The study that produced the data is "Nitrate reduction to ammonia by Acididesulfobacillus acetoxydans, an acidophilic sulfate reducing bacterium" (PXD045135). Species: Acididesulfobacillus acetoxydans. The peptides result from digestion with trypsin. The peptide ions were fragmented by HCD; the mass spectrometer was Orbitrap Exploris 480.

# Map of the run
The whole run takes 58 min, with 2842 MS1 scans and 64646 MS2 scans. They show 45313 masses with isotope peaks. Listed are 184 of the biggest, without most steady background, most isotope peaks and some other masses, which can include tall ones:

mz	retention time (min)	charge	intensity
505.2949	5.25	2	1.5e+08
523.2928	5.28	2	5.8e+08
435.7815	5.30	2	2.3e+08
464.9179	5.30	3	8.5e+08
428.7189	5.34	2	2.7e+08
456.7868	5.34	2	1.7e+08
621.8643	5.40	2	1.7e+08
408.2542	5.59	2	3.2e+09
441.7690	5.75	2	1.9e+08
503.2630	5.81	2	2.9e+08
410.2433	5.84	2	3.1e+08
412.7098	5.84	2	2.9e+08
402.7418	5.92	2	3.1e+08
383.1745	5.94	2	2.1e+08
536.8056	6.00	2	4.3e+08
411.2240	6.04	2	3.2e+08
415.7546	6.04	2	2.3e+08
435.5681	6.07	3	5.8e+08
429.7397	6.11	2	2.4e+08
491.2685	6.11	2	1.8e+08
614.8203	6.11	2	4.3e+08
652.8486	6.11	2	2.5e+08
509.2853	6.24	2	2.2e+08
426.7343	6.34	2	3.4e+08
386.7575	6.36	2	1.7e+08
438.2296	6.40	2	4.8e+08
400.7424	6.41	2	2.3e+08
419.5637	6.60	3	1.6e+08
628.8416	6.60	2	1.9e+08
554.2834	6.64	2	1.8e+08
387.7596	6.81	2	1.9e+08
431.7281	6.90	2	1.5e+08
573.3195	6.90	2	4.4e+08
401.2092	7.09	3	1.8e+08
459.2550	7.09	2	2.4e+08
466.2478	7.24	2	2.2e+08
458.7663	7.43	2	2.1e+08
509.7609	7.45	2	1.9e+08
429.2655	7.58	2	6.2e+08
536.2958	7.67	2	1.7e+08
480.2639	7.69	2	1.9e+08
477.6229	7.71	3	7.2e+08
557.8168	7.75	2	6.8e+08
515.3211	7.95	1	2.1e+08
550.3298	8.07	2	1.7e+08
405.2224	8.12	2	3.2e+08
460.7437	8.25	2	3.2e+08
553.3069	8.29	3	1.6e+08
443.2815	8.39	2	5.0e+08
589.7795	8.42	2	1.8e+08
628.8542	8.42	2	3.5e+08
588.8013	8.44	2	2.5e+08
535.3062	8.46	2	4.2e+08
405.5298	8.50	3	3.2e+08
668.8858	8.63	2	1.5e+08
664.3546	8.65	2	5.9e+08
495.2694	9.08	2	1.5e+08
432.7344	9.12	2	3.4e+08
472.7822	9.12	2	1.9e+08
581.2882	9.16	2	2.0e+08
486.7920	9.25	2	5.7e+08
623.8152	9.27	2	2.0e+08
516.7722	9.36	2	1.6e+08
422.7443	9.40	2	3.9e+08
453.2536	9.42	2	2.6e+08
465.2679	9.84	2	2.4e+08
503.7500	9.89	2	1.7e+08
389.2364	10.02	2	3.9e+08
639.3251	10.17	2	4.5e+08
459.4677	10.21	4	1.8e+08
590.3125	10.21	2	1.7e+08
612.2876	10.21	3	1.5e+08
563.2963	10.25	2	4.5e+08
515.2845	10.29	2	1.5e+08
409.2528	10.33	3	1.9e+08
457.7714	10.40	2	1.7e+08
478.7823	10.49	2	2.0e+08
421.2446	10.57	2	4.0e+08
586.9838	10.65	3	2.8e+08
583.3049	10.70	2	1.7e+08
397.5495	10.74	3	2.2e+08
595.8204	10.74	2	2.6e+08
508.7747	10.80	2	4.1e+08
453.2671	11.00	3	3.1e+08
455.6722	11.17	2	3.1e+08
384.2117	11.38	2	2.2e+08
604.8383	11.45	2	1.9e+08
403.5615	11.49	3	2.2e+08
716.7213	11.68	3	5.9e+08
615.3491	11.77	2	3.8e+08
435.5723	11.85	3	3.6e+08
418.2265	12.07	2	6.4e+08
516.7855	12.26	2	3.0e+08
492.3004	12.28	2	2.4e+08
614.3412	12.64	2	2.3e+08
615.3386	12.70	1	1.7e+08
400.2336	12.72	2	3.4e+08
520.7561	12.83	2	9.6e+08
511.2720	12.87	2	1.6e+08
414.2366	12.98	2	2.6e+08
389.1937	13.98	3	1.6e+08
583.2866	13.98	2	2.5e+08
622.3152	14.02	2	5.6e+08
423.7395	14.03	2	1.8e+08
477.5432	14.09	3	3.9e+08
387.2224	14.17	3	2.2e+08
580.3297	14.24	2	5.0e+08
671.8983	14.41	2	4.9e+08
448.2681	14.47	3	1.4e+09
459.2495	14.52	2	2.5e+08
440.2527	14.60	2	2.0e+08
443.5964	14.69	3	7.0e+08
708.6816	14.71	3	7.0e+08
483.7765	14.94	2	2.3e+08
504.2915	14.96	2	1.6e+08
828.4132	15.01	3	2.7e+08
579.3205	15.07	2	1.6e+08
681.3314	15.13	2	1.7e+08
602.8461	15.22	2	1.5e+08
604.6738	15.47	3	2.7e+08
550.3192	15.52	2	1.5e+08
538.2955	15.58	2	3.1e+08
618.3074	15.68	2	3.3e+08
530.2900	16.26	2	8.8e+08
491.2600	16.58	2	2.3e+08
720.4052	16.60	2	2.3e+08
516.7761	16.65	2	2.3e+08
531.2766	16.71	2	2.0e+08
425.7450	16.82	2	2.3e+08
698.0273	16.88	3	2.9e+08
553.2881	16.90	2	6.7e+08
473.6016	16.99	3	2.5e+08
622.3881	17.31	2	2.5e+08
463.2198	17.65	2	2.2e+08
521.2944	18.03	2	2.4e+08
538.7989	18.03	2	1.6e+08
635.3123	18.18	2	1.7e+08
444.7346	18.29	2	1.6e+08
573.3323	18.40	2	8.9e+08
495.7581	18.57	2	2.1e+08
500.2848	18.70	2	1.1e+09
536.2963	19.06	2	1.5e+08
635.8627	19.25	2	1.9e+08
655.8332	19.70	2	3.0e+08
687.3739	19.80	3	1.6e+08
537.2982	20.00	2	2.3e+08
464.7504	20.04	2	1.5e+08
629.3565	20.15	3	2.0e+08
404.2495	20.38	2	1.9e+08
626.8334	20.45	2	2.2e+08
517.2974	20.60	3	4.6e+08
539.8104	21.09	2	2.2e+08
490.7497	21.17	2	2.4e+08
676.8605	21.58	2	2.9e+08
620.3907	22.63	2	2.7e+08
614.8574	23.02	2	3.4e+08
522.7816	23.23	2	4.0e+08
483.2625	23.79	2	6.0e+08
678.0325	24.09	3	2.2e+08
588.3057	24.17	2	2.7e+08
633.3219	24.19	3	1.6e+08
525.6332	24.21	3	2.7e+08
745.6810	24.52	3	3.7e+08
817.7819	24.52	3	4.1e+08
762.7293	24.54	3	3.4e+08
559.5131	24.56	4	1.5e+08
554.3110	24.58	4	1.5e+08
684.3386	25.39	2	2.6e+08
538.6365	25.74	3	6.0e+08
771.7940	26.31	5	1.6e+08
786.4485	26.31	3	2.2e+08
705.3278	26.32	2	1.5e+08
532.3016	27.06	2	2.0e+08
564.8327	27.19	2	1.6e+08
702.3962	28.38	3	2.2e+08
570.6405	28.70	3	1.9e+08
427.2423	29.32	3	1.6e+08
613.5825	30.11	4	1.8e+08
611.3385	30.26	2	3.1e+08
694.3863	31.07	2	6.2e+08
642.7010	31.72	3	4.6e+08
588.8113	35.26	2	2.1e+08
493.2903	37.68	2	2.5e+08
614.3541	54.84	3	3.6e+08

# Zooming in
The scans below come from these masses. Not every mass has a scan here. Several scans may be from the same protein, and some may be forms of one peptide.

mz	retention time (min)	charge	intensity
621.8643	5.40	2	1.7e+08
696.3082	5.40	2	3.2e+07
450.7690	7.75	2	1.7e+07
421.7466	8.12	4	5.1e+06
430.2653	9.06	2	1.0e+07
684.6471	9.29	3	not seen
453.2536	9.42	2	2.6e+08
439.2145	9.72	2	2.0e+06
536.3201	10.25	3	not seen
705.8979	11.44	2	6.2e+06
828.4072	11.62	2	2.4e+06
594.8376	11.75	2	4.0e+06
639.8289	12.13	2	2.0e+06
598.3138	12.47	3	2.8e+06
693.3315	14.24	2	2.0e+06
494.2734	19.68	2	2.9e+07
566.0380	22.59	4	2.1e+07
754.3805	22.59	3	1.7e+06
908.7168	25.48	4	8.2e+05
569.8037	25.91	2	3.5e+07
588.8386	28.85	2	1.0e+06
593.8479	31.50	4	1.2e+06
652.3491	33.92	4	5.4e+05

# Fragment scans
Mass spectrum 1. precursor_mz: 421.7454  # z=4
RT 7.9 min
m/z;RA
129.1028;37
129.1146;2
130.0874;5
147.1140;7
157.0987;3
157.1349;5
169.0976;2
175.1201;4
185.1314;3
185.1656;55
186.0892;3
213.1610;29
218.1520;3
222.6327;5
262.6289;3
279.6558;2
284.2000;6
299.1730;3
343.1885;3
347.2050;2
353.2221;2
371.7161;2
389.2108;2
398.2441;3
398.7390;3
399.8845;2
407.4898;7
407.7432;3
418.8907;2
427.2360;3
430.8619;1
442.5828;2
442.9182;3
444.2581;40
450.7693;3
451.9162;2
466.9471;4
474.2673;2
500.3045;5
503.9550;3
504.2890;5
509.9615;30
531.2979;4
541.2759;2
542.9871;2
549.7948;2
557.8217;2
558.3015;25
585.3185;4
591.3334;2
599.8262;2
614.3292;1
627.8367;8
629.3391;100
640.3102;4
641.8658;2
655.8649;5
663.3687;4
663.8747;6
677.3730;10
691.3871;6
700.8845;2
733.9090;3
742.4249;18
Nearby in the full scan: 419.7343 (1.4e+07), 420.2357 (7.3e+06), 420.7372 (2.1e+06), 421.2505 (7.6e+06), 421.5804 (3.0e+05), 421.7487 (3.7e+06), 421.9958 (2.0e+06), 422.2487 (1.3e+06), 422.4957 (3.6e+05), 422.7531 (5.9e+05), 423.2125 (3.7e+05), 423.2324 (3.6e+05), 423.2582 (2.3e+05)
Interpretation: GVERKDVERGQVLAK
Reliability: 99%
What each peak is:
ion	m/z
a(2)	129.1028
imm(R)	129.1146
y(1)-NH3	130.0874
y(1)	147.1140
b(2)	157.0987
y(2)	218.1520
b(6)++	343.1885
y(14)++++	407.4898
y(14)++++ M+1	407.7432
b(11)+++	418.8907
y(8)++	450.7693
b(12)+++	451.9162
y(12)+++	466.9471
y(9)++	500.3045
y(13)+++	509.9615
y(14)+++	542.9871
y(10)++	557.8217
b(11)++	627.8367
b(12)++	677.3730
b(13)++	733.9090
Probable second peptide in the scan: VLANPATR (2+), giving y(1) 175.1201, b(2) 213.1610, b(3) 284.2000, y(3) 347.2050, b(4) 398.2441, y(4) 444.2581, y(5) 558.3015, y(6) 629.3391, y(7) 742.4249

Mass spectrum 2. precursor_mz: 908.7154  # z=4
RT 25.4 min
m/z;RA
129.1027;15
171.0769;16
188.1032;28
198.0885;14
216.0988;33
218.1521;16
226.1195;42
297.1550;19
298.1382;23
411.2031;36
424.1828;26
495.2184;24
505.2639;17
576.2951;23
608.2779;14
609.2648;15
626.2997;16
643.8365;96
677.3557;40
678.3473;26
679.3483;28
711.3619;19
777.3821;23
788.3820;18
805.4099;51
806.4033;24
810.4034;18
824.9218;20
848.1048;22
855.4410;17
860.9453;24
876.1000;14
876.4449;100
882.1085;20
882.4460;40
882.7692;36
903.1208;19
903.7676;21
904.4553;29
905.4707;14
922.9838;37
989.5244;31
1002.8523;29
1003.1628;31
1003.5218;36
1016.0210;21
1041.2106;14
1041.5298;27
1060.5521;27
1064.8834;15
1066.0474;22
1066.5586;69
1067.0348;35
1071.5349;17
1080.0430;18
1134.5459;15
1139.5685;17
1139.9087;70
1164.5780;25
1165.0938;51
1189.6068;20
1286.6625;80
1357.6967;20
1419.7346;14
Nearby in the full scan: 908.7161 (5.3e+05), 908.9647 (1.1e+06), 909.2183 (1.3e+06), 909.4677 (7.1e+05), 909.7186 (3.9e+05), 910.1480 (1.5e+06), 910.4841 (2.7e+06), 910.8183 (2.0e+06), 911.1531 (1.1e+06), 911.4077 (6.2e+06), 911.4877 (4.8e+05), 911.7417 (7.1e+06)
Interpretation: QSPQANPAPVEEIREKTNGEVAPEALAQTASAEAK
Reliability: 90%
What each peak is:
ion	m/z
y(1)-H2O	129.1027
a(2)	188.1032
b(2)-H2O	198.0885
b(2)	216.0988
y(2)	218.1521
int(PQ)	226.1195
int(PQA)	297.1550
int(APE)	298.1382
int(PQAN)	411.2031
b(4)-NH3	424.1828
b(5)-NH3	495.2184
y(5)	505.2639
y(6)	576.2951
b(6)-H2O	608.2779
b(6)-NH3	609.2648
b(6)	626.2997
y(13)++	643.8365
y(7)	677.3557
y(14)++	679.3483
y(8)-NH3	788.3820
y(8)	805.4099
y(9)	876.4449
precursor-NH3++++	904.4553
y(10)	989.5244
y(29)+++	1002.8523
y(11)	1060.5521
b(20)-NH3++	1080.0430
y(33)+++	1139.5685
b(22)-H2O++	1164.5780
b(22)-NH3++	1165.0938
y(12)	1189.6068
y(13)	1286.6625
y(14)	1357.6967
y(27)++	1419.7346

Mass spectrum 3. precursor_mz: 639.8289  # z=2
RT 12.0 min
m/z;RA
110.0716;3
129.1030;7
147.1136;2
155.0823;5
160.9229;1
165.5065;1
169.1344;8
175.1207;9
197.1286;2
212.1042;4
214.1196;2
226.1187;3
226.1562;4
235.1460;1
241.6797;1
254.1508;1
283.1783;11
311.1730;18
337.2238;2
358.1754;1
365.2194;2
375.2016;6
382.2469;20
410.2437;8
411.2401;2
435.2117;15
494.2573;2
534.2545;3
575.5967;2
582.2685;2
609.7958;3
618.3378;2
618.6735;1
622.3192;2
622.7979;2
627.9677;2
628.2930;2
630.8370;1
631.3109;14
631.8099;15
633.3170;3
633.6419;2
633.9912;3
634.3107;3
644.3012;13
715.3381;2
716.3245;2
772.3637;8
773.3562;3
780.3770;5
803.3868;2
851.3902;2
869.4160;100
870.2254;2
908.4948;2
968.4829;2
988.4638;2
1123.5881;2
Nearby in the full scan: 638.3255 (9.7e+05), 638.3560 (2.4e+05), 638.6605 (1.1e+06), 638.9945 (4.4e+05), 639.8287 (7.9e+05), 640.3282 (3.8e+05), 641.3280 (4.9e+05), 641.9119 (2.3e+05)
Interpretation: VGGPVPGAPGDAER
Reliability: 99%
What each peak is:
ion	m/z
a(2)	129.1030
int(GP)	155.0823
int(PV-CO)	169.1344
y(1)	175.1207
int(PV)	197.1286
int(GGP)	212.1042
b(3)	214.1196
int(PGA)	226.1187
int(GPV)	254.1508
a(4)	283.1783
b(4)	311.1730
y(7)++	358.1754
y(3)	375.2016
a(5)	382.2469
b(5)	410.2437
y(9)++	435.2117
precursor-NH3++	631.3109
precursor-NH3++ M+1	631.8099
y(6)	644.3012
y(7)	715.3381
y(8)	772.3637
y(9)	869.4160
y(10)	968.4829

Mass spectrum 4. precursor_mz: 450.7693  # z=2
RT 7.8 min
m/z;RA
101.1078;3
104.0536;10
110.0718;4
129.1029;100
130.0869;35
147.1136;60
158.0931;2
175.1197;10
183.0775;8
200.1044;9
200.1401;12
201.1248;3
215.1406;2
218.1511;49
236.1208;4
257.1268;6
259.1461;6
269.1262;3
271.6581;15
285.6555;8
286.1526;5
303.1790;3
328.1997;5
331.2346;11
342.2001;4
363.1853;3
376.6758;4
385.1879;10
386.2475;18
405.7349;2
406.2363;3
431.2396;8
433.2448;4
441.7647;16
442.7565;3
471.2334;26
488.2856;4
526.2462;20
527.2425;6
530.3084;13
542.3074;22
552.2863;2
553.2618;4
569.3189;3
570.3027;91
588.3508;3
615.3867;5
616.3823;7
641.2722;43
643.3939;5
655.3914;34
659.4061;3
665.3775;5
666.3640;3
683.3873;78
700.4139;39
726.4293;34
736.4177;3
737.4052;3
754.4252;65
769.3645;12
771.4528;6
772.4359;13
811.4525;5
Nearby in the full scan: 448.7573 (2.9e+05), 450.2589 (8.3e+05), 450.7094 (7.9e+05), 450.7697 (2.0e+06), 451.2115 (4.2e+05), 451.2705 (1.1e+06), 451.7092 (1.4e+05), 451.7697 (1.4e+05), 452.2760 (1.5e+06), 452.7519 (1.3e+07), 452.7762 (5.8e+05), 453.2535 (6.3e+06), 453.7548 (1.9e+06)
Against scan 1, this peptide measures about 783.43 Da lighter. The peaks in common include that scan's y(1) and y(2). Shifted by that mass, divided by the ion's charge: that scan's b(11)++ to 236.1208 (b(4)++ here), b(12)++ to 285.6555 (b(5)++ here), b(13)++ to 342.2001 (b(6)++ here).
Interpretation: ERGQVLAK
Reliability: 99%
What each peak is:
ion	m/z
imm(K)	101.1078
y(1)-H2O	129.1029
y(1)-NH3	130.0869
y(1)	147.1136
y(2)-H2O	200.1401
y(2)-NH3	201.1248
y(2)	218.1511
b(4)++	236.1208
b(2)-NH3	269.1262
b(5)++	285.6555
b(2)	286.1526
y(3)	331.2346
b(6)++	342.2001
y(7)++	386.2475
precursor-H2O++	441.7647
b(4)	471.2334
a(5)	542.3074
b(5)-H2O	552.2863
b(5)	570.3027
y(6)	615.3867
a(6)	655.3914
b(6)-H2O	665.3775
b(6)-NH3	666.3640
b(6)	683.3873
a(7)	726.4293
b(7)-H2O	736.4177
b(7)-NH3	737.4052
b(7)	754.4252

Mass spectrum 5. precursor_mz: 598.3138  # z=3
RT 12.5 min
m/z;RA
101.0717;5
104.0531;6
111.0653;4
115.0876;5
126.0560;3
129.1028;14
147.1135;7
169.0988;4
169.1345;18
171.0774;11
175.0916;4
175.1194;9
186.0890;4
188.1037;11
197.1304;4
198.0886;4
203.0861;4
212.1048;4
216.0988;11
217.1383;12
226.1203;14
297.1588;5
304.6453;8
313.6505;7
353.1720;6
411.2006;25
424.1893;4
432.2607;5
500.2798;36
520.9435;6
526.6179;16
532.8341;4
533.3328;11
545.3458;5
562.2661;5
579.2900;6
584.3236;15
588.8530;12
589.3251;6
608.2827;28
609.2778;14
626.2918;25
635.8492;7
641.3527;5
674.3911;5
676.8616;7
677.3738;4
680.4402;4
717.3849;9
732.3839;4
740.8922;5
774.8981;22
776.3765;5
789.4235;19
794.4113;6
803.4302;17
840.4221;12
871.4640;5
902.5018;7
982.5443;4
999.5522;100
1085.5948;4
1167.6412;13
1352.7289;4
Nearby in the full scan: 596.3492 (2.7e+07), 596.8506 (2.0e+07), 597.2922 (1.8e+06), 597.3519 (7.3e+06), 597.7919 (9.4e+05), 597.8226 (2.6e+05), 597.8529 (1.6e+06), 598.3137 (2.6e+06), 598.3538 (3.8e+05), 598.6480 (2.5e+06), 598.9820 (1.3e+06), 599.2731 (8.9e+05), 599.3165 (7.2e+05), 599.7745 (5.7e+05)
Against scan 2, this peptide measures about 1838.91 Da lighter. Recurring here: scan 2's b(2) and b(6). Moved by the same mass, divided by the ion's charge: scan 2's y(27)++ to 500.2798 (y(8)++ here).
Interpretation: QSPQANPAPVEEIREK
Reliability: 99%
What each peak is:
ion	m/z
a(1)	101.0717
y(1)-H2O	129.1028
y(1)	147.1135
int(PA)	169.0988
int(PV-CO)	169.1345
int(AN)	186.0890
a(2)	188.1037
int(PV)	197.1304
b(2)-H2O	198.0886
int(NP)	212.1048
b(2)	216.0988
int(PQ)	226.1203
int(PQA)	297.1588
int(PQAN)	411.2006
b(4)-NH3	424.1893
y(3)	432.2607
y(8)++	500.2798
y(14)+++	526.6179
y(4)	545.3458
int(PQANPA)	579.2900
y(10)++	584.3236
b(6)-H2O	608.2827
b(6)-NH3	609.2778
b(6)	626.2918
y(11)++	641.3527
y(5)	674.3911
y(12)++	676.8616
y(13)-NH3++	732.3839
y(13)++	740.8922
b(8)-H2O	776.3765
y(14)++	789.4235
y(6)	803.4302
y(7)	902.5018
y(8)	999.5522
y(10)	1167.6412
y(12)	1352.7289

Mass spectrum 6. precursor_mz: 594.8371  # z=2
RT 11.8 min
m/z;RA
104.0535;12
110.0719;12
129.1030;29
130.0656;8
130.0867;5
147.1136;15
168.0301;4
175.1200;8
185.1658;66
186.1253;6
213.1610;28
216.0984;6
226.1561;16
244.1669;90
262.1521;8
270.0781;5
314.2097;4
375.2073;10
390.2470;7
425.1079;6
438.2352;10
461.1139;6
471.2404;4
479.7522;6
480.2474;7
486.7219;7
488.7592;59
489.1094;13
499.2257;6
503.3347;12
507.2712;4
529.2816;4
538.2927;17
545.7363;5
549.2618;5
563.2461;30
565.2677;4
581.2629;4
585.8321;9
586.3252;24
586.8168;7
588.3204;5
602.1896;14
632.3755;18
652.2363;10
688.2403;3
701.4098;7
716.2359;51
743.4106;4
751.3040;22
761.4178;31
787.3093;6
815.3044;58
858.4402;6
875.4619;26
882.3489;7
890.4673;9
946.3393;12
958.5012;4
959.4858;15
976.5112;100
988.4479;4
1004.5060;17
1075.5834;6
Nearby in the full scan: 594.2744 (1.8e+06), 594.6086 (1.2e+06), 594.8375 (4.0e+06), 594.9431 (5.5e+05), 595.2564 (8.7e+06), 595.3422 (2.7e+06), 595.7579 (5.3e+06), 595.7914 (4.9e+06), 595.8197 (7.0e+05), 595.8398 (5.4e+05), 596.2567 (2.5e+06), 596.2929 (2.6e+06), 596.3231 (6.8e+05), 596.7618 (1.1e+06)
Interpretation: LVTNEELKSR
Reliability: 99%
What each peak is:
ion	m/z
y(1)	175.1200
a(2)	185.1658
b(2)	213.1610
int(TN)	216.0984
y(2)	262.1521
b(3)	314.2097
y(3)	390.2470
y(7)++	438.2352
y(8)-H2O++	479.7522
y(8)-NH3++	480.2474
y(8)++	488.7592
y(4)	503.3347
y(9)++	538.2927
precursor-H2O++	585.8321
precursor-NH3++	586.3252
y(5)	632.3755
y(6)-H2O	743.4106
y(6)	761.4178
y(7)-NH3	858.4402
y(7)	875.4619
y(8)-H2O	958.5012
y(8)-NH3	959.4858
y(8)	976.5112
y(9)	1075.5834

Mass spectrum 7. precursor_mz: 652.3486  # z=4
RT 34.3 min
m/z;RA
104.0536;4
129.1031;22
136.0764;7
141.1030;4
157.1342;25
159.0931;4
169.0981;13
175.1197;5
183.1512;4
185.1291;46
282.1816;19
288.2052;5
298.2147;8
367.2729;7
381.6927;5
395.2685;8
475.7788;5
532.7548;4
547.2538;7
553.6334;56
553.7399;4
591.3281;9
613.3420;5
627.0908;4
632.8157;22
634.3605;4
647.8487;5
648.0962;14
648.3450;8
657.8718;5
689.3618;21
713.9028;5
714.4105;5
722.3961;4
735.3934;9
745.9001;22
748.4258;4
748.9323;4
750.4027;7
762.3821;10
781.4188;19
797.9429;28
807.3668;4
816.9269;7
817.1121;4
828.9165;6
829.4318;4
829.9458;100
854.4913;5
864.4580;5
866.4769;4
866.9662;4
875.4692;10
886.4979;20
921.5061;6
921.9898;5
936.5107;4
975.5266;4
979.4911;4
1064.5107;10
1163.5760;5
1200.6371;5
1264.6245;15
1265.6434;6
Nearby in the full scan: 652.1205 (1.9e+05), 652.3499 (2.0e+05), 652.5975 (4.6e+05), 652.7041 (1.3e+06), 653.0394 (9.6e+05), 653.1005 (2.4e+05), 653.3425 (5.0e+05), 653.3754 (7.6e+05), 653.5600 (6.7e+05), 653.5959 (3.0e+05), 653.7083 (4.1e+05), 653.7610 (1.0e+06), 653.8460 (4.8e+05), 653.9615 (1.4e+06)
Interpretation: TGSIKPHTKFSGEVYVLSKEEGGR
Reliability: 90%
What each peak is:
ion	m/z
imm(Y)	136.0764
y(1)	175.1197
y(7)++	381.6927
b(9)++	475.7788
y(5)	547.2538
y(23)++++	627.0908
precursor-H2O++++	647.8487
precursor-NH3++++	648.0962
precursor-NH3++++ M+1	648.3450
b(14)++	735.3934
y(7)	762.3821
b(15)++	816.9269
y(15)++	828.9165
b(16)++	866.4769
y(8)	875.4692
Probable second peptide in the scan: ALLPALITVEKEM(ox)NELR (3+), giving b(2) 185.1291, y(2) 288.2052, b(3) 298.2147, b(4) 395.2685, y(6) 807.3668, y(8) 1064.5107, y(9) 1163.5760, y(10) 1264.6245

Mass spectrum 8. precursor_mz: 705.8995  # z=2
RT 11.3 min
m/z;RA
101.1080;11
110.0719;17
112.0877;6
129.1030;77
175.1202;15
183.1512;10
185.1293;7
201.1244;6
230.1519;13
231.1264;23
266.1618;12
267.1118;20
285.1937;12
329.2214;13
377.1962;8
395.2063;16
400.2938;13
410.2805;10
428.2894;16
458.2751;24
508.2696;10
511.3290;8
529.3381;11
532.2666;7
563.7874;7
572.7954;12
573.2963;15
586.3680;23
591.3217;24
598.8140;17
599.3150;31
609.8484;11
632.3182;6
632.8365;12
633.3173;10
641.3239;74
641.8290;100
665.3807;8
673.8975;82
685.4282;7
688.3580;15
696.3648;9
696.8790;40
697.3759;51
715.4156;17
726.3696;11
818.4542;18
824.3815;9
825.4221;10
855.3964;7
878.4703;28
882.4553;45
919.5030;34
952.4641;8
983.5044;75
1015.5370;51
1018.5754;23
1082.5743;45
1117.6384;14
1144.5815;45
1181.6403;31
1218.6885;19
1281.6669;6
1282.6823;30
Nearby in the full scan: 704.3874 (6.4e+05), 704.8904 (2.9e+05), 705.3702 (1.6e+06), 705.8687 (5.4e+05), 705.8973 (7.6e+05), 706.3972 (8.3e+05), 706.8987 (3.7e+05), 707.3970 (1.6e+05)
Interpretation: KTVVTGVEM(ox)FRK
Reliability: 99%
What each peak is:
ion	m/z
a(1)	101.1080
imm(R-NH3)	112.0877
y(1)-H2O	129.1030
b(2)	230.1519
b(3)	329.2214
a(4)	400.2938
b(4)-H2O	410.2805
b(4)	428.2894
b(5)-H2O	511.3290
b(5)	529.3381
b(6)	586.3680
y(10)++	591.3217
b(11)++	632.8365
precursor-CH4SO++	673.8975
b(7)	685.4282
precursor-NH3++	697.3759
y(5)	726.3696
y(7)-CH4SO	818.4542
y(6)	825.4221
y(7)	882.4553
y(8)-CH4SO	919.5030
y(8)	983.5044
y(9)-CH4SO	1018.5754
y(9)	1082.5743
y(10)-CH4SO	1117.6384
y(10)	1181.6403
y(11)-CH4SO	1218.6885
y(11)	1282.6823
Probable second peptide in the scan: KHEHYEKPSVR (2+), giving y(1) 175.1202, b(2) 266.1618, b(3) 395.2063, y(4) 458.2751, b(4) 532.2666, y(6) 715.4156, b(7) 952.4641, y(8) 1015.5370, y(9) 1144.5815

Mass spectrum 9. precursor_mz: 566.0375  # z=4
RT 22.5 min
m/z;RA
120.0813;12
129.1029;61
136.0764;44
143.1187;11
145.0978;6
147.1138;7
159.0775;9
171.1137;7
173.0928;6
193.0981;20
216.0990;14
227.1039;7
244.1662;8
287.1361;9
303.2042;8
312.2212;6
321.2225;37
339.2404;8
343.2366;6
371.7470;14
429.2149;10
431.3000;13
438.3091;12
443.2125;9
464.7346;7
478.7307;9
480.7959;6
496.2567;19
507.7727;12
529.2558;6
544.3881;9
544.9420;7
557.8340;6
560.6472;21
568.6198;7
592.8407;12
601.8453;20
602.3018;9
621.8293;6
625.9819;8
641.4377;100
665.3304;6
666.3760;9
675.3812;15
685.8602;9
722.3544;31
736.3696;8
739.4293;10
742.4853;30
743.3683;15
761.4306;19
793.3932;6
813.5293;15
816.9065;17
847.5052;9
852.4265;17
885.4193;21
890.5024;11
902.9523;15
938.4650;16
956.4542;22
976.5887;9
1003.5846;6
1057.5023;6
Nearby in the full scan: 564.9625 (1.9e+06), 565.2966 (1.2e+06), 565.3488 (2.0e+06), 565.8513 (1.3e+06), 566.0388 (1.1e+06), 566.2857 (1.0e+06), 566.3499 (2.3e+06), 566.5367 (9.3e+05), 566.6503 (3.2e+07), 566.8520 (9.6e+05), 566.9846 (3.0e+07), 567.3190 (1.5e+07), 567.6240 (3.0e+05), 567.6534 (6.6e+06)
Interpretation: TGGAVATAFDQIDKAPEERER
Reliability: 99%
What each peak is:
ion	m/z
imm(F)	120.0813
b(2)	159.0775
b(3)	216.0990
b(4)	287.1361
y(8)++	507.7727
y(13)+++	544.9420
y(14)+++	568.6198
y(15)+++	602.3018
y(10)++	621.8293
y(16)+++	625.9819
y(11)++	685.8602
y(12)++	743.3683
y(13)++	816.9065
y(14)++	852.4265
y(15)++	902.9523
y(16)++	938.4650
Probable second peptide in the scan: GYKFPEYATPIKVGK (3+), giving y(1) 147.1138, y(3) 303.2042, y(4) 431.3000, b(4) 496.2567, y(5) 544.3881, y(6) 641.4377, b(6) 722.3544, y(7) 742.4853, y(8) 813.5293, b(7) 885.4193, b(8) 956.4542, y(9) 976.5887, b(9) 1057.5023

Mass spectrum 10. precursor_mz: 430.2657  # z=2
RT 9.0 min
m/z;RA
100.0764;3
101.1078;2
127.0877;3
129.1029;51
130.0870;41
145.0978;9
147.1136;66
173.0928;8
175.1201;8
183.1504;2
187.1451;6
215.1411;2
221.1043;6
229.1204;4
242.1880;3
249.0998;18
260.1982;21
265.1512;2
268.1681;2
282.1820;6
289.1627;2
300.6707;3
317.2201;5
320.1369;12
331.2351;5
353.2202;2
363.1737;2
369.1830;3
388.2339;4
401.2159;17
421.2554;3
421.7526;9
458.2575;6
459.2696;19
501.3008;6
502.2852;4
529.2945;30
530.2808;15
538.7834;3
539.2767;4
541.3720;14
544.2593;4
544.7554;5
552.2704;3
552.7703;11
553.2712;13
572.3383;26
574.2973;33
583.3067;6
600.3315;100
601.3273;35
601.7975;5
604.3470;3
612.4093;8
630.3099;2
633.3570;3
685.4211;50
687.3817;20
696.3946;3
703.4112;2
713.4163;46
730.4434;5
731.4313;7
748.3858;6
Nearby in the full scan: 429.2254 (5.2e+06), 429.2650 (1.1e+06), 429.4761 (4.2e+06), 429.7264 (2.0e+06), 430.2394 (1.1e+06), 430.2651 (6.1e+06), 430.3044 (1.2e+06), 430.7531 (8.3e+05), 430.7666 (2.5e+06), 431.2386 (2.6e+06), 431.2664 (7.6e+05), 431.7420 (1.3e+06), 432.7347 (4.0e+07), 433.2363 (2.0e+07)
Interpretation: RVAMAALK
Reliability: 99%
What each peak is:
ion	m/z
imm(K)	101.1078
y(1)-H2O	129.1029
y(1)-NH3	130.0870
y(1)	147.1136
y(2)-H2O	242.1880
y(2)	260.1982
b(5)++	265.1512
b(6)++	300.6707
y(3)	331.2351
precursor-H2O++	421.2554
precursor-NH3++	421.7526
b(4)	458.2575
a(5)	501.3008
b(5)	529.2945
a(6)	572.3383
b(6)-NH3	583.3067
b(6)	600.3315
y(6)	604.3470
a(7)	685.4211
b(7)-NH3	696.3946
b(7)	713.4163

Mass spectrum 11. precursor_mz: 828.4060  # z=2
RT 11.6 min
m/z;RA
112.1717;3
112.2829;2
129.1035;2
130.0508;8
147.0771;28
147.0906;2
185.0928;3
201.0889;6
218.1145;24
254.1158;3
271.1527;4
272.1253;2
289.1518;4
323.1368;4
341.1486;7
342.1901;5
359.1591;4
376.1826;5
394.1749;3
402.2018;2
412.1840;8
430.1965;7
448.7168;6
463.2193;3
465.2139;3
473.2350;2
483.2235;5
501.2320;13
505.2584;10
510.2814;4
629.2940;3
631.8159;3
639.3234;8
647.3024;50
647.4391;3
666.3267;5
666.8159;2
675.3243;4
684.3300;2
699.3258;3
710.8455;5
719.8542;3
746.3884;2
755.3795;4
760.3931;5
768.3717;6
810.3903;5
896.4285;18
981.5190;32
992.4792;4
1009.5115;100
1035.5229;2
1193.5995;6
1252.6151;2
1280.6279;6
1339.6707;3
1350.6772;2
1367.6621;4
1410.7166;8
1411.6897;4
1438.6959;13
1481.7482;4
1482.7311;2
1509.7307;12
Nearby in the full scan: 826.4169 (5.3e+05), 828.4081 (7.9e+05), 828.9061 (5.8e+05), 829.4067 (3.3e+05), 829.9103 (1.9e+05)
Interpretation: NRAPAEEQLPSSSAAQ
Reliability: 99%
What each peak is:
ion	m/z
y(1)-NH3	130.0508
y(1)	147.0771
int(PS)	185.0928
y(2)-NH3	201.0889
y(2)	218.1145
b(2)	271.1527
y(3)-NH3	272.1253
y(3)	289.1518
b(3)	342.1901
y(4)-NH3	359.1591
y(4)	376.1826
int(PSSSA)	430.1965
b(8)++	448.7168
y(5)	463.2193
int(PSSSAA)	501.2320
b(9)++	505.2584
b(5)	510.2814
y(7)-H2O	629.2940
b(12)-H2O++	631.8159
b(6)	639.3234
y(7)	647.3024
b(13)-H2O++	675.3243
b(13)++	684.3300
b(14)-H2O++	710.8455
b(14)++	719.8542
b(15)++	755.3795
y(8)	760.3931
b(7)	768.3717
b(8)	896.4285
a(9)	981.5190
b(9)-NH3	992.4792
b(9)	1009.5115
b(11)	1193.5995
b(12)	1280.6279
a(13)	1339.6707
b(13)	1367.6621
b(14)	1438.6959
a(15)	1481.7482
b(15)	1509.7307

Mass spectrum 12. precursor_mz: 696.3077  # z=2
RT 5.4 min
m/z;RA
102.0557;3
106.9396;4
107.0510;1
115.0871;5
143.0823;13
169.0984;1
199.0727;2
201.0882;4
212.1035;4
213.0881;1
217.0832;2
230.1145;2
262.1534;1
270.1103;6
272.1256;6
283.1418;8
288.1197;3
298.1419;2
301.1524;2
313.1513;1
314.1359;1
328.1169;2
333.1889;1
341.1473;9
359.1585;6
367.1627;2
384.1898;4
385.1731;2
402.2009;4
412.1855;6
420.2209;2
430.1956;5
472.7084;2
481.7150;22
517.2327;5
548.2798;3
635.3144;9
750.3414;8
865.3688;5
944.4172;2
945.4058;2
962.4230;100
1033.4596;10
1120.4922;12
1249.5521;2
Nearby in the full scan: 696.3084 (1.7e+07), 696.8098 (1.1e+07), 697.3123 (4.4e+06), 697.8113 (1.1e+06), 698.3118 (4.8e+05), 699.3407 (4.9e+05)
Interpretation: AAESAPDDSGASASR
Reliability: 99%
What each peak is:
ion	m/z
imm(E)	102.0557
a(2)	115.0871
b(2)	143.0823
int(AP)	169.0984
int(ES-H2O)	199.0727
int(AE)	201.0882
int(ASA-H2O)	212.1035
int(PD)	213.0881
int(ES)	217.0832
int(ASA)	230.1145
y(2)	262.1534
int(AES-H2O)	270.1103
b(3)	272.1256
int(AES)	288.1197
int(PDD)	328.1169
y(3)	333.1889
b(4)-H2O	341.1473
b(4)	359.1585
y(8)-NH3++	367.1627
int(ESAP)	385.1731
a(5)	402.2009
b(5)-H2O	412.1855
y(4)	420.2209
b(5)	430.1956
y(10)-H2O++	472.7084
y(10)++	481.7150
y(11)++	517.2327
y(6)	548.2798
y(7)	635.3144
y(8)	750.3414
y(9)	865.3688
y(10)-H2O	944.4172
y(10)	962.4230
y(11)	1033.4596
y(12)	1120.4922

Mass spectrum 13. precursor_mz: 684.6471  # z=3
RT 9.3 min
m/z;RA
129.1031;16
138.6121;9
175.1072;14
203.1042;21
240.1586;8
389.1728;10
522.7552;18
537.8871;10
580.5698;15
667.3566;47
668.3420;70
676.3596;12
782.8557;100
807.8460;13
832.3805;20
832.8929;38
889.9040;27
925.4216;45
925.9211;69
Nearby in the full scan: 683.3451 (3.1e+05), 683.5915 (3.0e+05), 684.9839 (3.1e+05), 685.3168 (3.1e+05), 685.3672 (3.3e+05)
Interpretation: TTADVGANYDSHREQTMR
Reliability: 90%
What each peak is:
ion	m/z
a(2)	175.1072
b(2)	203.1042
b(4)	389.1728
y(8)++	522.7552
y(13)++	782.8557
y(15)++	889.9040
y(16)++	925.4216
y(16)++ M+1	925.9211

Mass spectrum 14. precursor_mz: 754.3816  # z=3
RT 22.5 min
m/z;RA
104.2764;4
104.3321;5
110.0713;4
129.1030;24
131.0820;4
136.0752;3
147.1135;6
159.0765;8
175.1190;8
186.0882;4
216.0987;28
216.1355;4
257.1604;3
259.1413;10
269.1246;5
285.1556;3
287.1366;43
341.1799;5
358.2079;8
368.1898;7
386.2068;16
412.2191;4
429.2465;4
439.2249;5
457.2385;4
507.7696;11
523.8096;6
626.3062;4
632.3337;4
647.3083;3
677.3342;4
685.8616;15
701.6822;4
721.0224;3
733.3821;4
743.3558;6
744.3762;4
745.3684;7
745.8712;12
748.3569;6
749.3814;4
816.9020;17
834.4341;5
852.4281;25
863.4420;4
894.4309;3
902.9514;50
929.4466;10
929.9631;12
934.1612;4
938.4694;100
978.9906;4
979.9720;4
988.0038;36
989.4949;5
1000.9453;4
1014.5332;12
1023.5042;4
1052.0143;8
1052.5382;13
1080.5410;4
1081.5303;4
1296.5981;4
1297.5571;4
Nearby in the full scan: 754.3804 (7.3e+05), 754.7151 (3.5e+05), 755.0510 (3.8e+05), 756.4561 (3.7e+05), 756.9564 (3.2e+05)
The same neutral mass as scan 9, at another charge and at about the same time. Recurring here: that scan's b(4), y(8)++, y(11)++, y(12)++, y(13)++, y(14)++, y(15)++ and y(16)++.
Interpretation: TGGAVATAFDQIDKAPEERER
Reliability: 99%
What each peak is:
ion	m/z
a(2)	131.0820
b(2)	159.0765
y(1)	175.1190
int(GGA)	186.0882
b(3)	216.0987
a(4)	259.1413
b(4)-H2O	269.1246
int(GGAV)	285.1556
b(4)	287.1366
a(5)	358.2079
b(5)-H2O	368.1898
b(5)	386.2068
int(DKAP)	412.2191
a(6)	429.2465
b(6)-H2O	439.2249
b(6)	457.2385
y(8)++	507.7696
y(11)-NH3++	677.3342
y(11)++	685.8616
y(12)++	743.3558
y(13)++	816.9020
y(14)++	852.4281
y(15)-NH3++	894.4309
y(15)++	902.9514
y(16)-H2O++	929.4466
y(16)-NH3++	929.9631
y(16)++	938.4694
y(17)-H2O++	978.9906
y(17)++	988.0038
y(8)	1014.5332
y(18)++	1023.5042
y(19)++	1052.0143
y(20)++	1080.5410

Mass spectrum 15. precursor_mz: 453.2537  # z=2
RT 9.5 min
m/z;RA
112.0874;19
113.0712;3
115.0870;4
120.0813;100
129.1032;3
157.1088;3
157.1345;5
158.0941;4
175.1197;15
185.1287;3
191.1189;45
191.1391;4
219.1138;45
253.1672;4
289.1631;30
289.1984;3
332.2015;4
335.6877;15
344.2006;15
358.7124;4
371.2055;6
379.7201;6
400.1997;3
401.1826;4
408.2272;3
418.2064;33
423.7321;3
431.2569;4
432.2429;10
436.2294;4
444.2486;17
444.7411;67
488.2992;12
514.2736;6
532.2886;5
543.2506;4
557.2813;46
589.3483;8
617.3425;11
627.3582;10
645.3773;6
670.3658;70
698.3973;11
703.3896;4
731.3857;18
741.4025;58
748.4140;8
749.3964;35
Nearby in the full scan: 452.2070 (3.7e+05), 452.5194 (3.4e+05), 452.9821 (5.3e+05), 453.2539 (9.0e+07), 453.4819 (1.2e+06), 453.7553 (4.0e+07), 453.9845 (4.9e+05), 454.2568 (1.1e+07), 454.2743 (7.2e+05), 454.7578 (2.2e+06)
Interpretation: FAIREGGR
Reliability: 99%
What each peak is:
ion	m/z
imm(R-NH3)	112.0874
imm(F)	120.0813
y(1)-H2O	157.1088
int(AI-CO)	157.1345
y(1)-NH3	158.0941
y(1)	175.1197
int(AI)	185.1287
a(2)	191.1189
b(2)	219.1138
y(3)	289.1631
b(3)	332.2015
y(6)-NH3++	335.6877
y(6)++	344.2006
y(7)-NH3++	371.2055
y(7)++	379.7201
y(4)-H2O	400.1997
y(4)-NH3	401.1826
y(4)	418.2064
precursor-H2O++	444.2486
precursor-NH3++	444.7411
b(4)	488.2992
y(5)-NH3	557.2813
a(5)	589.3483
b(5)	617.3425
y(6)-NH3	670.3658
a(7)	703.3896
b(7)	731.3857
y(7)-NH3	741.4025

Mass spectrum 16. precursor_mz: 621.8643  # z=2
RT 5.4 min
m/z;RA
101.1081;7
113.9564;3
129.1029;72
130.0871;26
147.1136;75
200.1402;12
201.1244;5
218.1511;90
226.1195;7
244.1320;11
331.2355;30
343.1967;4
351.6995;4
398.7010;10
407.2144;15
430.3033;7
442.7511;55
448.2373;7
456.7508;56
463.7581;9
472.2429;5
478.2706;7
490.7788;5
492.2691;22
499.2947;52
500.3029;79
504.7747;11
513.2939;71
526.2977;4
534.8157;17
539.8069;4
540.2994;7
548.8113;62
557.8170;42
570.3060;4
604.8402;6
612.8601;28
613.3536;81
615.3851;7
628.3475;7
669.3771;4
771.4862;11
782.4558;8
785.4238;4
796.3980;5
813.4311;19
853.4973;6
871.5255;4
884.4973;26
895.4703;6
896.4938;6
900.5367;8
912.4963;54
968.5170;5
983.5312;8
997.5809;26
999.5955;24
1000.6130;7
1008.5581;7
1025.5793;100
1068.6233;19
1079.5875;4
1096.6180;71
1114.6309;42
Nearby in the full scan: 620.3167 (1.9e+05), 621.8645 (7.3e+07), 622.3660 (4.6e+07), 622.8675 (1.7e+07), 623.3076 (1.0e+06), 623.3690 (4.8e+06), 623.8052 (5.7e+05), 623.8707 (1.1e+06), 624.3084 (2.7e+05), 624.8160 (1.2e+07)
Against scan 4, this peptide measures about 342.19 Da heavier. Shared peaks include that scan's y(1), y(2), y(3) and y(6). Moved by the same mass, divided by the ion's charge: scan 4's b(2) to 628.3475 (b(5) here), b(4) to 813.4311 (b(7) here), b(4)++ to 407.2144 (b(7)++ here), b(5) to 912.4963 (b(8) here), b(5)++ to 456.7508 (b(8)++ here).
Interpretation: KDVERGQVLAK
Reliability: 99%
What each peak is:
ion	m/z
a(1)	101.1081
y(1)-H2O	129.1029
y(1)-NH3	130.0871
y(1)	147.1136
y(2)-H2O	200.1402
y(2)-NH3	201.1244
y(2)	218.1511
b(2)-H2O	226.1195
b(2)	244.1320
y(3)	331.2355
b(3)	343.1967
b(7)-NH3++	398.7010
b(7)++	407.2144
y(4)	430.3033
b(8)-NH3++	448.2373
b(8)++	456.7508
b(4)	472.2429
y(9)++	500.3029
b(9)-NH3++	504.7747
b(9)++	513.2939
b(10)-H2O++	539.8069
b(10)-NH3++	540.2994
b(10)++	548.8113
y(10)++	557.8170
precursor-H2O++	612.8601
precursor-NH3++	613.3536
y(6)	615.3851
b(5)	628.3475
y(7)	771.4862
b(7)-NH3	796.3980
b(7)	813.4311
a(8)	884.4973
b(8)-NH3	895.4703
y(8)	900.5367
b(8)	912.4963
a(9)	997.5809
y(9)	999.5955
b(9)-NH3	1008.5581
b(9)	1025.5793
a(10)	1068.6233
b(10)-NH3	1079.5875
b(10)	1096.6180
y(10)	1114.6309

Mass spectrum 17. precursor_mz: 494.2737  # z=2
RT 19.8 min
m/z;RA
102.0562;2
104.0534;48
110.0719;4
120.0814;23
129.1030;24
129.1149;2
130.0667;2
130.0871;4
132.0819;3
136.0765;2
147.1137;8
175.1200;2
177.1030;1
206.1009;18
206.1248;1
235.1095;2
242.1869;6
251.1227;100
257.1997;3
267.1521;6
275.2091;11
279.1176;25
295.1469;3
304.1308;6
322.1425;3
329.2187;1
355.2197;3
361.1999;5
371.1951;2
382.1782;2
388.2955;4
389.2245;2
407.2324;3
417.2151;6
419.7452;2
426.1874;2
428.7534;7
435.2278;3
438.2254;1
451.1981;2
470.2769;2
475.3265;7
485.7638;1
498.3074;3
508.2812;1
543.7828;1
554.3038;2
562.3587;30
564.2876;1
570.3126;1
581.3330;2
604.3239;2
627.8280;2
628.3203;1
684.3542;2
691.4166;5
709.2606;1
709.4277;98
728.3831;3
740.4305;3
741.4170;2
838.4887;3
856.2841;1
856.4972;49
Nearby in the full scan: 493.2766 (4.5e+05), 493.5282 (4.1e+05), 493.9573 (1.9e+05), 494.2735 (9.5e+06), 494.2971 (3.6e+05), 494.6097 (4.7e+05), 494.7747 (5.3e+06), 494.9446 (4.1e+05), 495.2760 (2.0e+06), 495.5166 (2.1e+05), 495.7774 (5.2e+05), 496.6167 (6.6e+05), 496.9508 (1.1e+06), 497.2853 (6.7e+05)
Interpretation: MFFSSLKK
Reliability: 99%
What each peak is:
ion	m/z
imm(M)	104.0534
imm(F)	120.0814
y(1)-H2O	129.1030
y(1)-NH3	130.0871
y(1)	147.1137
int(FS)	235.1095
int(LK)	242.1869
a(2)	251.1227
y(2)-H2O	257.1997
int(FF-CO)	267.1521
y(2)	275.2091
b(2)	279.1176
int(FF)	295.1469
int(FSS-H2O)	304.1308
int(FSS)	322.1425
int(SLK)	329.2187
y(6)++	355.2197
int(FFS)	382.1782
y(3)	388.2955
y(7)-H2O++	419.7452
b(3)	426.1874
y(7)++	428.7534
int(FSSL)	435.2278
y(4)	475.3265
precursor-NH3++	485.7638
y(5)	562.3587
y(6)-H2O	691.4166
y(6)	709.4277
y(7)-H2O	838.4887
y(7)	856.4972

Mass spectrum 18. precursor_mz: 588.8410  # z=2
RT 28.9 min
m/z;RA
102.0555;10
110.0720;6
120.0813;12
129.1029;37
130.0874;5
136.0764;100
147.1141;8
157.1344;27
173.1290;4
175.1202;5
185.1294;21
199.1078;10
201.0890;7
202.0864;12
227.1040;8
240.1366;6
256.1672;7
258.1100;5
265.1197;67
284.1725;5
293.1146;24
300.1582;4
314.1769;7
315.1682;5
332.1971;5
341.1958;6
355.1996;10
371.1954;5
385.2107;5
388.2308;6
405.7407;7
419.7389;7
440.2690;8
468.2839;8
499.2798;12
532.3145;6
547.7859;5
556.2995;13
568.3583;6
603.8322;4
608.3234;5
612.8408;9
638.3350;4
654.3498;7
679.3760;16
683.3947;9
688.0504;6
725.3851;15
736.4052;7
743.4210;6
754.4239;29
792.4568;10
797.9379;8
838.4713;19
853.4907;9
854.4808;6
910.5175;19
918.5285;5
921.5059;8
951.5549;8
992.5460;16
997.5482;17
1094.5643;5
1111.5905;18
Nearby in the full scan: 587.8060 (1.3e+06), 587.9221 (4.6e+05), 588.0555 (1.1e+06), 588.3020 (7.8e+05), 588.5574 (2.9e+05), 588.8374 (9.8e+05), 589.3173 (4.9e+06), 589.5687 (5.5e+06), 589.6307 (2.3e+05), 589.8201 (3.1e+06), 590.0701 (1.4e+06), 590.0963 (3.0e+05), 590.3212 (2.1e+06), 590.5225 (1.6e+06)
Interpretation: ALAELFTVQGK
Reliability: 99%
What each peak is:
ion	m/z
imm(E)	102.0555
imm(F)	120.0813
y(1)-H2O	129.1029
y(1)-NH3	130.0874
y(1)	147.1141
a(2)	157.1344
b(2)	185.1294
b(3)	256.1672
y(3)-NH3	315.1682
y(3)	332.1971
b(4)	385.2107
y(7)-NH3++	388.2308
y(5)	532.3145
y(6)	679.3760
y(7)	792.4568
y(8)	921.5059
y(9)	992.5460
Probable second peptide in the scan: YEPEKIADALLNSGVADKVGHK (4+), giving y(2) 284.1725, b(2) 293.1146, y(3) 341.1958, y(5) 568.3583, y(7) 754.4239, y(8) 853.4907, y(9) 910.5175, y(10) 997.5482, y(11) 1111.5905

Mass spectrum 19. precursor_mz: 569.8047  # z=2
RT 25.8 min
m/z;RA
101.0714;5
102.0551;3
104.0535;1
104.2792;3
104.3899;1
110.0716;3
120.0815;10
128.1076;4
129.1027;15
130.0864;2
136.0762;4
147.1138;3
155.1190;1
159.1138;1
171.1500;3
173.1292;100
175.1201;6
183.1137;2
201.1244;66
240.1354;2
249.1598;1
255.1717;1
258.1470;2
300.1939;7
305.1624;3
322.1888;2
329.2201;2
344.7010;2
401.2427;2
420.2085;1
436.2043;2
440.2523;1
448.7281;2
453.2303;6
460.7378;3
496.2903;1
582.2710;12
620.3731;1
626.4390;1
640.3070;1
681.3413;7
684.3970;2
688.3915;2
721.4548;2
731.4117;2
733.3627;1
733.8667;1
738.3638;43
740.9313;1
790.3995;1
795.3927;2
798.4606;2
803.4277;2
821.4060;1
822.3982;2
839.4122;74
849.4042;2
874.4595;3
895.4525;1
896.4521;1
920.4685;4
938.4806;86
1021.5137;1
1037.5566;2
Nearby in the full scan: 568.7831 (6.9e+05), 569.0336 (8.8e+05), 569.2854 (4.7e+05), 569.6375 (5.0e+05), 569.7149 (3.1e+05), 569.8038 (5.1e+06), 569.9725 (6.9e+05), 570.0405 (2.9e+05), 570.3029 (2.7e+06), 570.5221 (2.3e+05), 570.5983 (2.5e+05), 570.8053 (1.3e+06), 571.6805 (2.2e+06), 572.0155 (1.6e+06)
Interpretation: TVVTGVEMFR
Reliability: 99%
What each peak is:
ion	m/z
imm(E)	102.0551
imm(M)	104.0535
imm(F)	120.0815
a(2)	173.1292
y(1)	175.1201
b(2)-H2O	183.1137
b(2)	201.1244
int(VTG-H2O)	240.1354
int(VTG)	258.1470
b(3)	300.1939
y(2)-NH3	305.1624
y(2)	322.1888
b(4)	401.2427
y(7)++	420.2085
y(3)-NH3	436.2043
b(5)-H2O	440.2523
y(3)	453.2303
y(8)-H2O++	460.7378
y(4)	582.2710
y(5)	681.3413
y(6)	738.3638
y(7)-H2O	821.4060
y(7)	839.4122
y(8)-H2O	920.4685
y(8)	938.4806
y(9)	1037.5566

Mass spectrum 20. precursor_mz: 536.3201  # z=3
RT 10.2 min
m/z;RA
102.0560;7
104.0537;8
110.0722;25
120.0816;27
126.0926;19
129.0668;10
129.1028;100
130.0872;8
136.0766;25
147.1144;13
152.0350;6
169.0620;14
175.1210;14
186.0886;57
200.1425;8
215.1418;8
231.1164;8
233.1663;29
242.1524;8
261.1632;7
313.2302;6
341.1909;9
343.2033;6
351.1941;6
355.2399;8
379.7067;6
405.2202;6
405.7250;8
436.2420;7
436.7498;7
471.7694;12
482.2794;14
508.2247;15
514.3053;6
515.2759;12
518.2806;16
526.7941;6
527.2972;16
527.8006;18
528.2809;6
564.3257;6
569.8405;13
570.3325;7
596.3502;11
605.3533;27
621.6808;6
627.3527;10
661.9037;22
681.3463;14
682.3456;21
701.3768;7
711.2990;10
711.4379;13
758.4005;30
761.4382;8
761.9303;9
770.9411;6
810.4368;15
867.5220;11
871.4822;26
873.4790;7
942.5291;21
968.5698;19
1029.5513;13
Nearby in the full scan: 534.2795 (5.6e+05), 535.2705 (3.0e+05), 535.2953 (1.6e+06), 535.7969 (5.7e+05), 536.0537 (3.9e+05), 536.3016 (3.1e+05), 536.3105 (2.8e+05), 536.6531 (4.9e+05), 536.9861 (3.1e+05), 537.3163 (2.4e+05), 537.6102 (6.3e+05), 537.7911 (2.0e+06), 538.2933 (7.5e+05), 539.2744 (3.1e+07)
Interpretation: GQVLAK(ac)TGSIKPHTK
Reliability: 95%
What each peak is:
ion	m/z
imm(H)	110.0722
imm(K(ac)-NH3)	126.0926
y(1)-H2O	129.1028
y(1)-NH3	130.0872
y(1)	147.1144
b(2)-NH3	169.0620
b(2)	186.0886
int(AK(ac)T)	343.2033
int(LAK(ac))	355.2399
y(4)	482.2794
y(10)++	569.8405
y(11)-H2O++	596.3502
y(11)++	605.3533
y(12)++	661.9037
y(13)++	711.4379
y(8)	867.5220
y(9)	968.5698
Probable second peptide in the scan: KAIGHEFIR (2+), giving y(1) 175.1210, b(2) 200.1425, b(3) 313.2302, y(4) 564.3257, y(6) 758.4005, y(8) 942.5291

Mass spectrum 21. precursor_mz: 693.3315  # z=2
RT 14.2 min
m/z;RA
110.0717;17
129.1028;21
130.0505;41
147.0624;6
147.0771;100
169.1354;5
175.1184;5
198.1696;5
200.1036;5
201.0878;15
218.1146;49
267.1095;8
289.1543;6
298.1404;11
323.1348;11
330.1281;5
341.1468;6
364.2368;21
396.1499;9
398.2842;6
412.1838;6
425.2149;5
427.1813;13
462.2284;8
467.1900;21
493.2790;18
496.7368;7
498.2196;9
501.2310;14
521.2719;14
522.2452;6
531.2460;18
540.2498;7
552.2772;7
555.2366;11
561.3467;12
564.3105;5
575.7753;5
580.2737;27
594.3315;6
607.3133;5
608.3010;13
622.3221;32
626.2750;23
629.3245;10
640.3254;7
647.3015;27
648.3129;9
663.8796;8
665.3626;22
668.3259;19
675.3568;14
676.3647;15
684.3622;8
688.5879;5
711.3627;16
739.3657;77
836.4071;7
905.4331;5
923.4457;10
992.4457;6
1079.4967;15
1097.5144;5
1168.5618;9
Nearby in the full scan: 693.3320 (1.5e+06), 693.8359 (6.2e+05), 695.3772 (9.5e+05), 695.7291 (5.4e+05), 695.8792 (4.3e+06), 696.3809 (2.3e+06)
Compared with scan 11, this peptide measures about 270.15 Da lighter. The peaks in common include that scan's y(1), y(2), y(3) and y(7). Moved by the same mass: scan 11's b(7) to 498.2196 (b(5) here), b(8) to 626.2750 (b(6) here), b(9) to 739.3657 (b(7) here), b(11) to 923.4457 (b(9) here), b(13) to 1097.5144 (b(11) here).
Interpretation: APAEEQLPSSSAAQ
Reliability: 99%
What each peak is:
ion	m/z
y(1)-NH3	130.0505
y(1)	147.0771
y(2)-H2O	200.1036
y(2)-NH3	201.0878
y(2)	218.1146
y(3)	289.1543
int(PAE)	298.1404
int(AEE)	330.1281
int(PAEE)	427.1813
b(5)	498.2196
int(PSSSAA)	501.2310
b(6)	626.2750
y(7)	647.3015
int(PAEEQL)	668.3259
b(7)	739.3657
b(8)	836.4071
b(9)-H2O	905.4331
b(9)	923.4457
b(11)-H2O	1079.4967
b(11)	1097.5144
b(12)	1168.5618

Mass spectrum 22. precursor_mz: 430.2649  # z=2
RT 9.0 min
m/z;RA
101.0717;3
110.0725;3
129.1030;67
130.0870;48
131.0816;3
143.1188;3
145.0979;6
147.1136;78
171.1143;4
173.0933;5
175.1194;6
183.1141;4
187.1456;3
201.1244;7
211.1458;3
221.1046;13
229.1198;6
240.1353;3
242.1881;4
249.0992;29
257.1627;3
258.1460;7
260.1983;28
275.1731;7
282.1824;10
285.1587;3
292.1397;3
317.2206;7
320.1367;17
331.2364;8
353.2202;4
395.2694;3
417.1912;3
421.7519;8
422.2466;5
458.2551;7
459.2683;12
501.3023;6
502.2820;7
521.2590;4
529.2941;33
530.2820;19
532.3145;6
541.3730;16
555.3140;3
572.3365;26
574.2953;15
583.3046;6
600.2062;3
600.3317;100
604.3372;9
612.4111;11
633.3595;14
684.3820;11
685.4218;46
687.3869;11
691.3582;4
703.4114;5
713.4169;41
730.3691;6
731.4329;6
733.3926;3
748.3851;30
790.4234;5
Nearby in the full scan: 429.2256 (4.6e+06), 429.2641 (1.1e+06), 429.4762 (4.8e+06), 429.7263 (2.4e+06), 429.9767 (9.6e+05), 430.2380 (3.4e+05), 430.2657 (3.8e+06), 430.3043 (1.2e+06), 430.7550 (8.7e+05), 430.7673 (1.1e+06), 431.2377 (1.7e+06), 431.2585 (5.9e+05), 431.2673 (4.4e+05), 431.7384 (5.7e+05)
The same precursor as scan 10 and at about the same time. Shared peaks include scan 10's b(4), b(5), b(6), b(7), y(1), y(2) and y(3).
Interpretation: RVAMAALK
Reliability: 99%
What each peak is:
ion	m/z
y(1)-H2O	129.1030
y(1)-NH3	130.0870
int(VA-CO)	143.1188
y(1)	147.1136
int(VA)	171.1143
y(2)-H2O	242.1881
y(2)	260.1983
y(3)	331.2364
precursor-NH3++	421.7519
b(4)	458.2551
a(5)	501.3023
b(5)	529.2941
a(6)	572.3365
b(6)-NH3	583.3046
b(6)	600.3317
a(7)	685.4218
b(7)	713.4169

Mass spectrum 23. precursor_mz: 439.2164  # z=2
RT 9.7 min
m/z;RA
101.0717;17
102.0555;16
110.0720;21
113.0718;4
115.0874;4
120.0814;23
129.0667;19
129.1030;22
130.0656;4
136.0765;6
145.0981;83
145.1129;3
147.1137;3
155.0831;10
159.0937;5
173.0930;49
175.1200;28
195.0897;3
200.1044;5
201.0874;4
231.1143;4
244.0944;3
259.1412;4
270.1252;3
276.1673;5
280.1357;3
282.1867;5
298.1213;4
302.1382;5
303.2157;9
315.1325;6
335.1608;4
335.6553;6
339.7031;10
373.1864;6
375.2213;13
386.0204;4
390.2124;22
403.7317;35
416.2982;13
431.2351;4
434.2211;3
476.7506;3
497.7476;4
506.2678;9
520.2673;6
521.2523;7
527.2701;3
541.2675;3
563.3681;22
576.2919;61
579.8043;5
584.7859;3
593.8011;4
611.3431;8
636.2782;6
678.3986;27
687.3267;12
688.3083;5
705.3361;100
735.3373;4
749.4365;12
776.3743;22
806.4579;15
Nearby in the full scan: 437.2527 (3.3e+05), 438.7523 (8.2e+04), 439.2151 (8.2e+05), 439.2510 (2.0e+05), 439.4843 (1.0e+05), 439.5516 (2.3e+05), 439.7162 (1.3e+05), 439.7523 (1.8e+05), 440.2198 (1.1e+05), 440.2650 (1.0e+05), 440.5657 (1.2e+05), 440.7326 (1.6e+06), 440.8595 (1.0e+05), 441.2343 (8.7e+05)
Interpretation: TAEWNTR
Reliability: 99%
What each peak is:
ion	m/z
imm(E)	102.0555
a(2)	145.0981
b(2)-H2O	155.0831
imm(W)	159.0937
b(2)	173.0930
y(1)	175.1200
int(AE)	201.0874
y(2)-NH3	259.1412
y(2)	276.1673
y(4)-NH3++	280.1357
b(3)	302.1382
y(3)-NH3	373.1864
y(3)	390.2124
y(4)	576.2919
y(5)-H2O	687.3267
y(5)-NH3	688.3083
y(5)	705.3361
y(6)	776.3743

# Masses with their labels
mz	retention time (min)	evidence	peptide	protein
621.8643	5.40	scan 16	KDVERGQVLAK	tuf
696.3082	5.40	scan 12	AAESAPDDSGASASR	Uncharacterized protein (A0A8S0VXN0)
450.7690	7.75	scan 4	ERGQVLAK	tuf
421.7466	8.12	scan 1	GVERKDVERGQVLAK	tuf
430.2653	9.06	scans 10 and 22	RVAMAALK	Hut operon positive regulatory protein (A0A8S0W3V9)
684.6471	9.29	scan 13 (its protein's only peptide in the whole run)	TTADVGANYDSHREQTMR	Uncharacterized protein (A0A8S0WXP6) (rests on one peptide)
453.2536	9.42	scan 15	FAIREGGR	tuf
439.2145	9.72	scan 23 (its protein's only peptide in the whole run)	TAEWNTR	Amino acid/polyamine transporter I (A0A8S0Y3H6) (rests on one peptide)
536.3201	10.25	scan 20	GQVLAK(ac)TGSIKPHTK	tuf
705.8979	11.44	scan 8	KTVVTGVEM(ox)FRK	tuf
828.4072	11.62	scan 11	NRAPAEEQLPSSSAAQ	Uncharacterized protein (A0A8S0VXN0)
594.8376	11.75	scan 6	LVTNEELKSR	Hypoxanthine phosphoribosyltransferase (A0A8S0WFE5)
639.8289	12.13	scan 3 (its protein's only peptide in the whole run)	VGGPVPGAPGDAER	Heme exporter protein C (A0A8S0W752) (rests on one peptide)
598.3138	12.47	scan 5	QSPQANPAPVEEIREK	Uncharacterized protein (A0A8S0VXN0)
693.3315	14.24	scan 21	APAEEQLPSSSAAQ	Uncharacterized protein (A0A8S0VXN0)
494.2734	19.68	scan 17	MFFSSLKK	Uncharacterized protein (A0A8S0VXN0)
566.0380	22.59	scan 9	TGGAVATAFDQIDKAPEERER	tuf
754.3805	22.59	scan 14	TGGAVATAFDQIDKAPEERER	tuf
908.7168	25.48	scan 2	QSPQANPAPVEEIREKTNGEVAPEALAQTASAEAK	Uncharacterized protein (A0A8S0VXN0)
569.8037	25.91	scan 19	TVVTGVEMFR	tuf
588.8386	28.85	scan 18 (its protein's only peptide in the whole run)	ALAELFTVQGK	Zinc finger SWIM-type profile (A0A8S0XWS4) (rests on one peptide)
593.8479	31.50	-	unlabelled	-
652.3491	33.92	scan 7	TGSIKPHTKFSGEVYVLSKEEGGR	tuf

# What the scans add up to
- Scans 1, 4, 7, 8, 9, 14, 15, 16, 19 and 20: 9 peptides of Elongation factor Tu (tuf, A0A8S0W6T7). These scans cover residues 39-59, 259-270, 287-325 and 381-388 of its 400 residues.
- Scans 2, 5, 11, 12, 17 and 21: 6 peptides of Uncharacterized protein (DEACI_2559, A0A8S0VXN0). These scans cover residues 1-8, 16-65 and 103-118 of its 118 residues.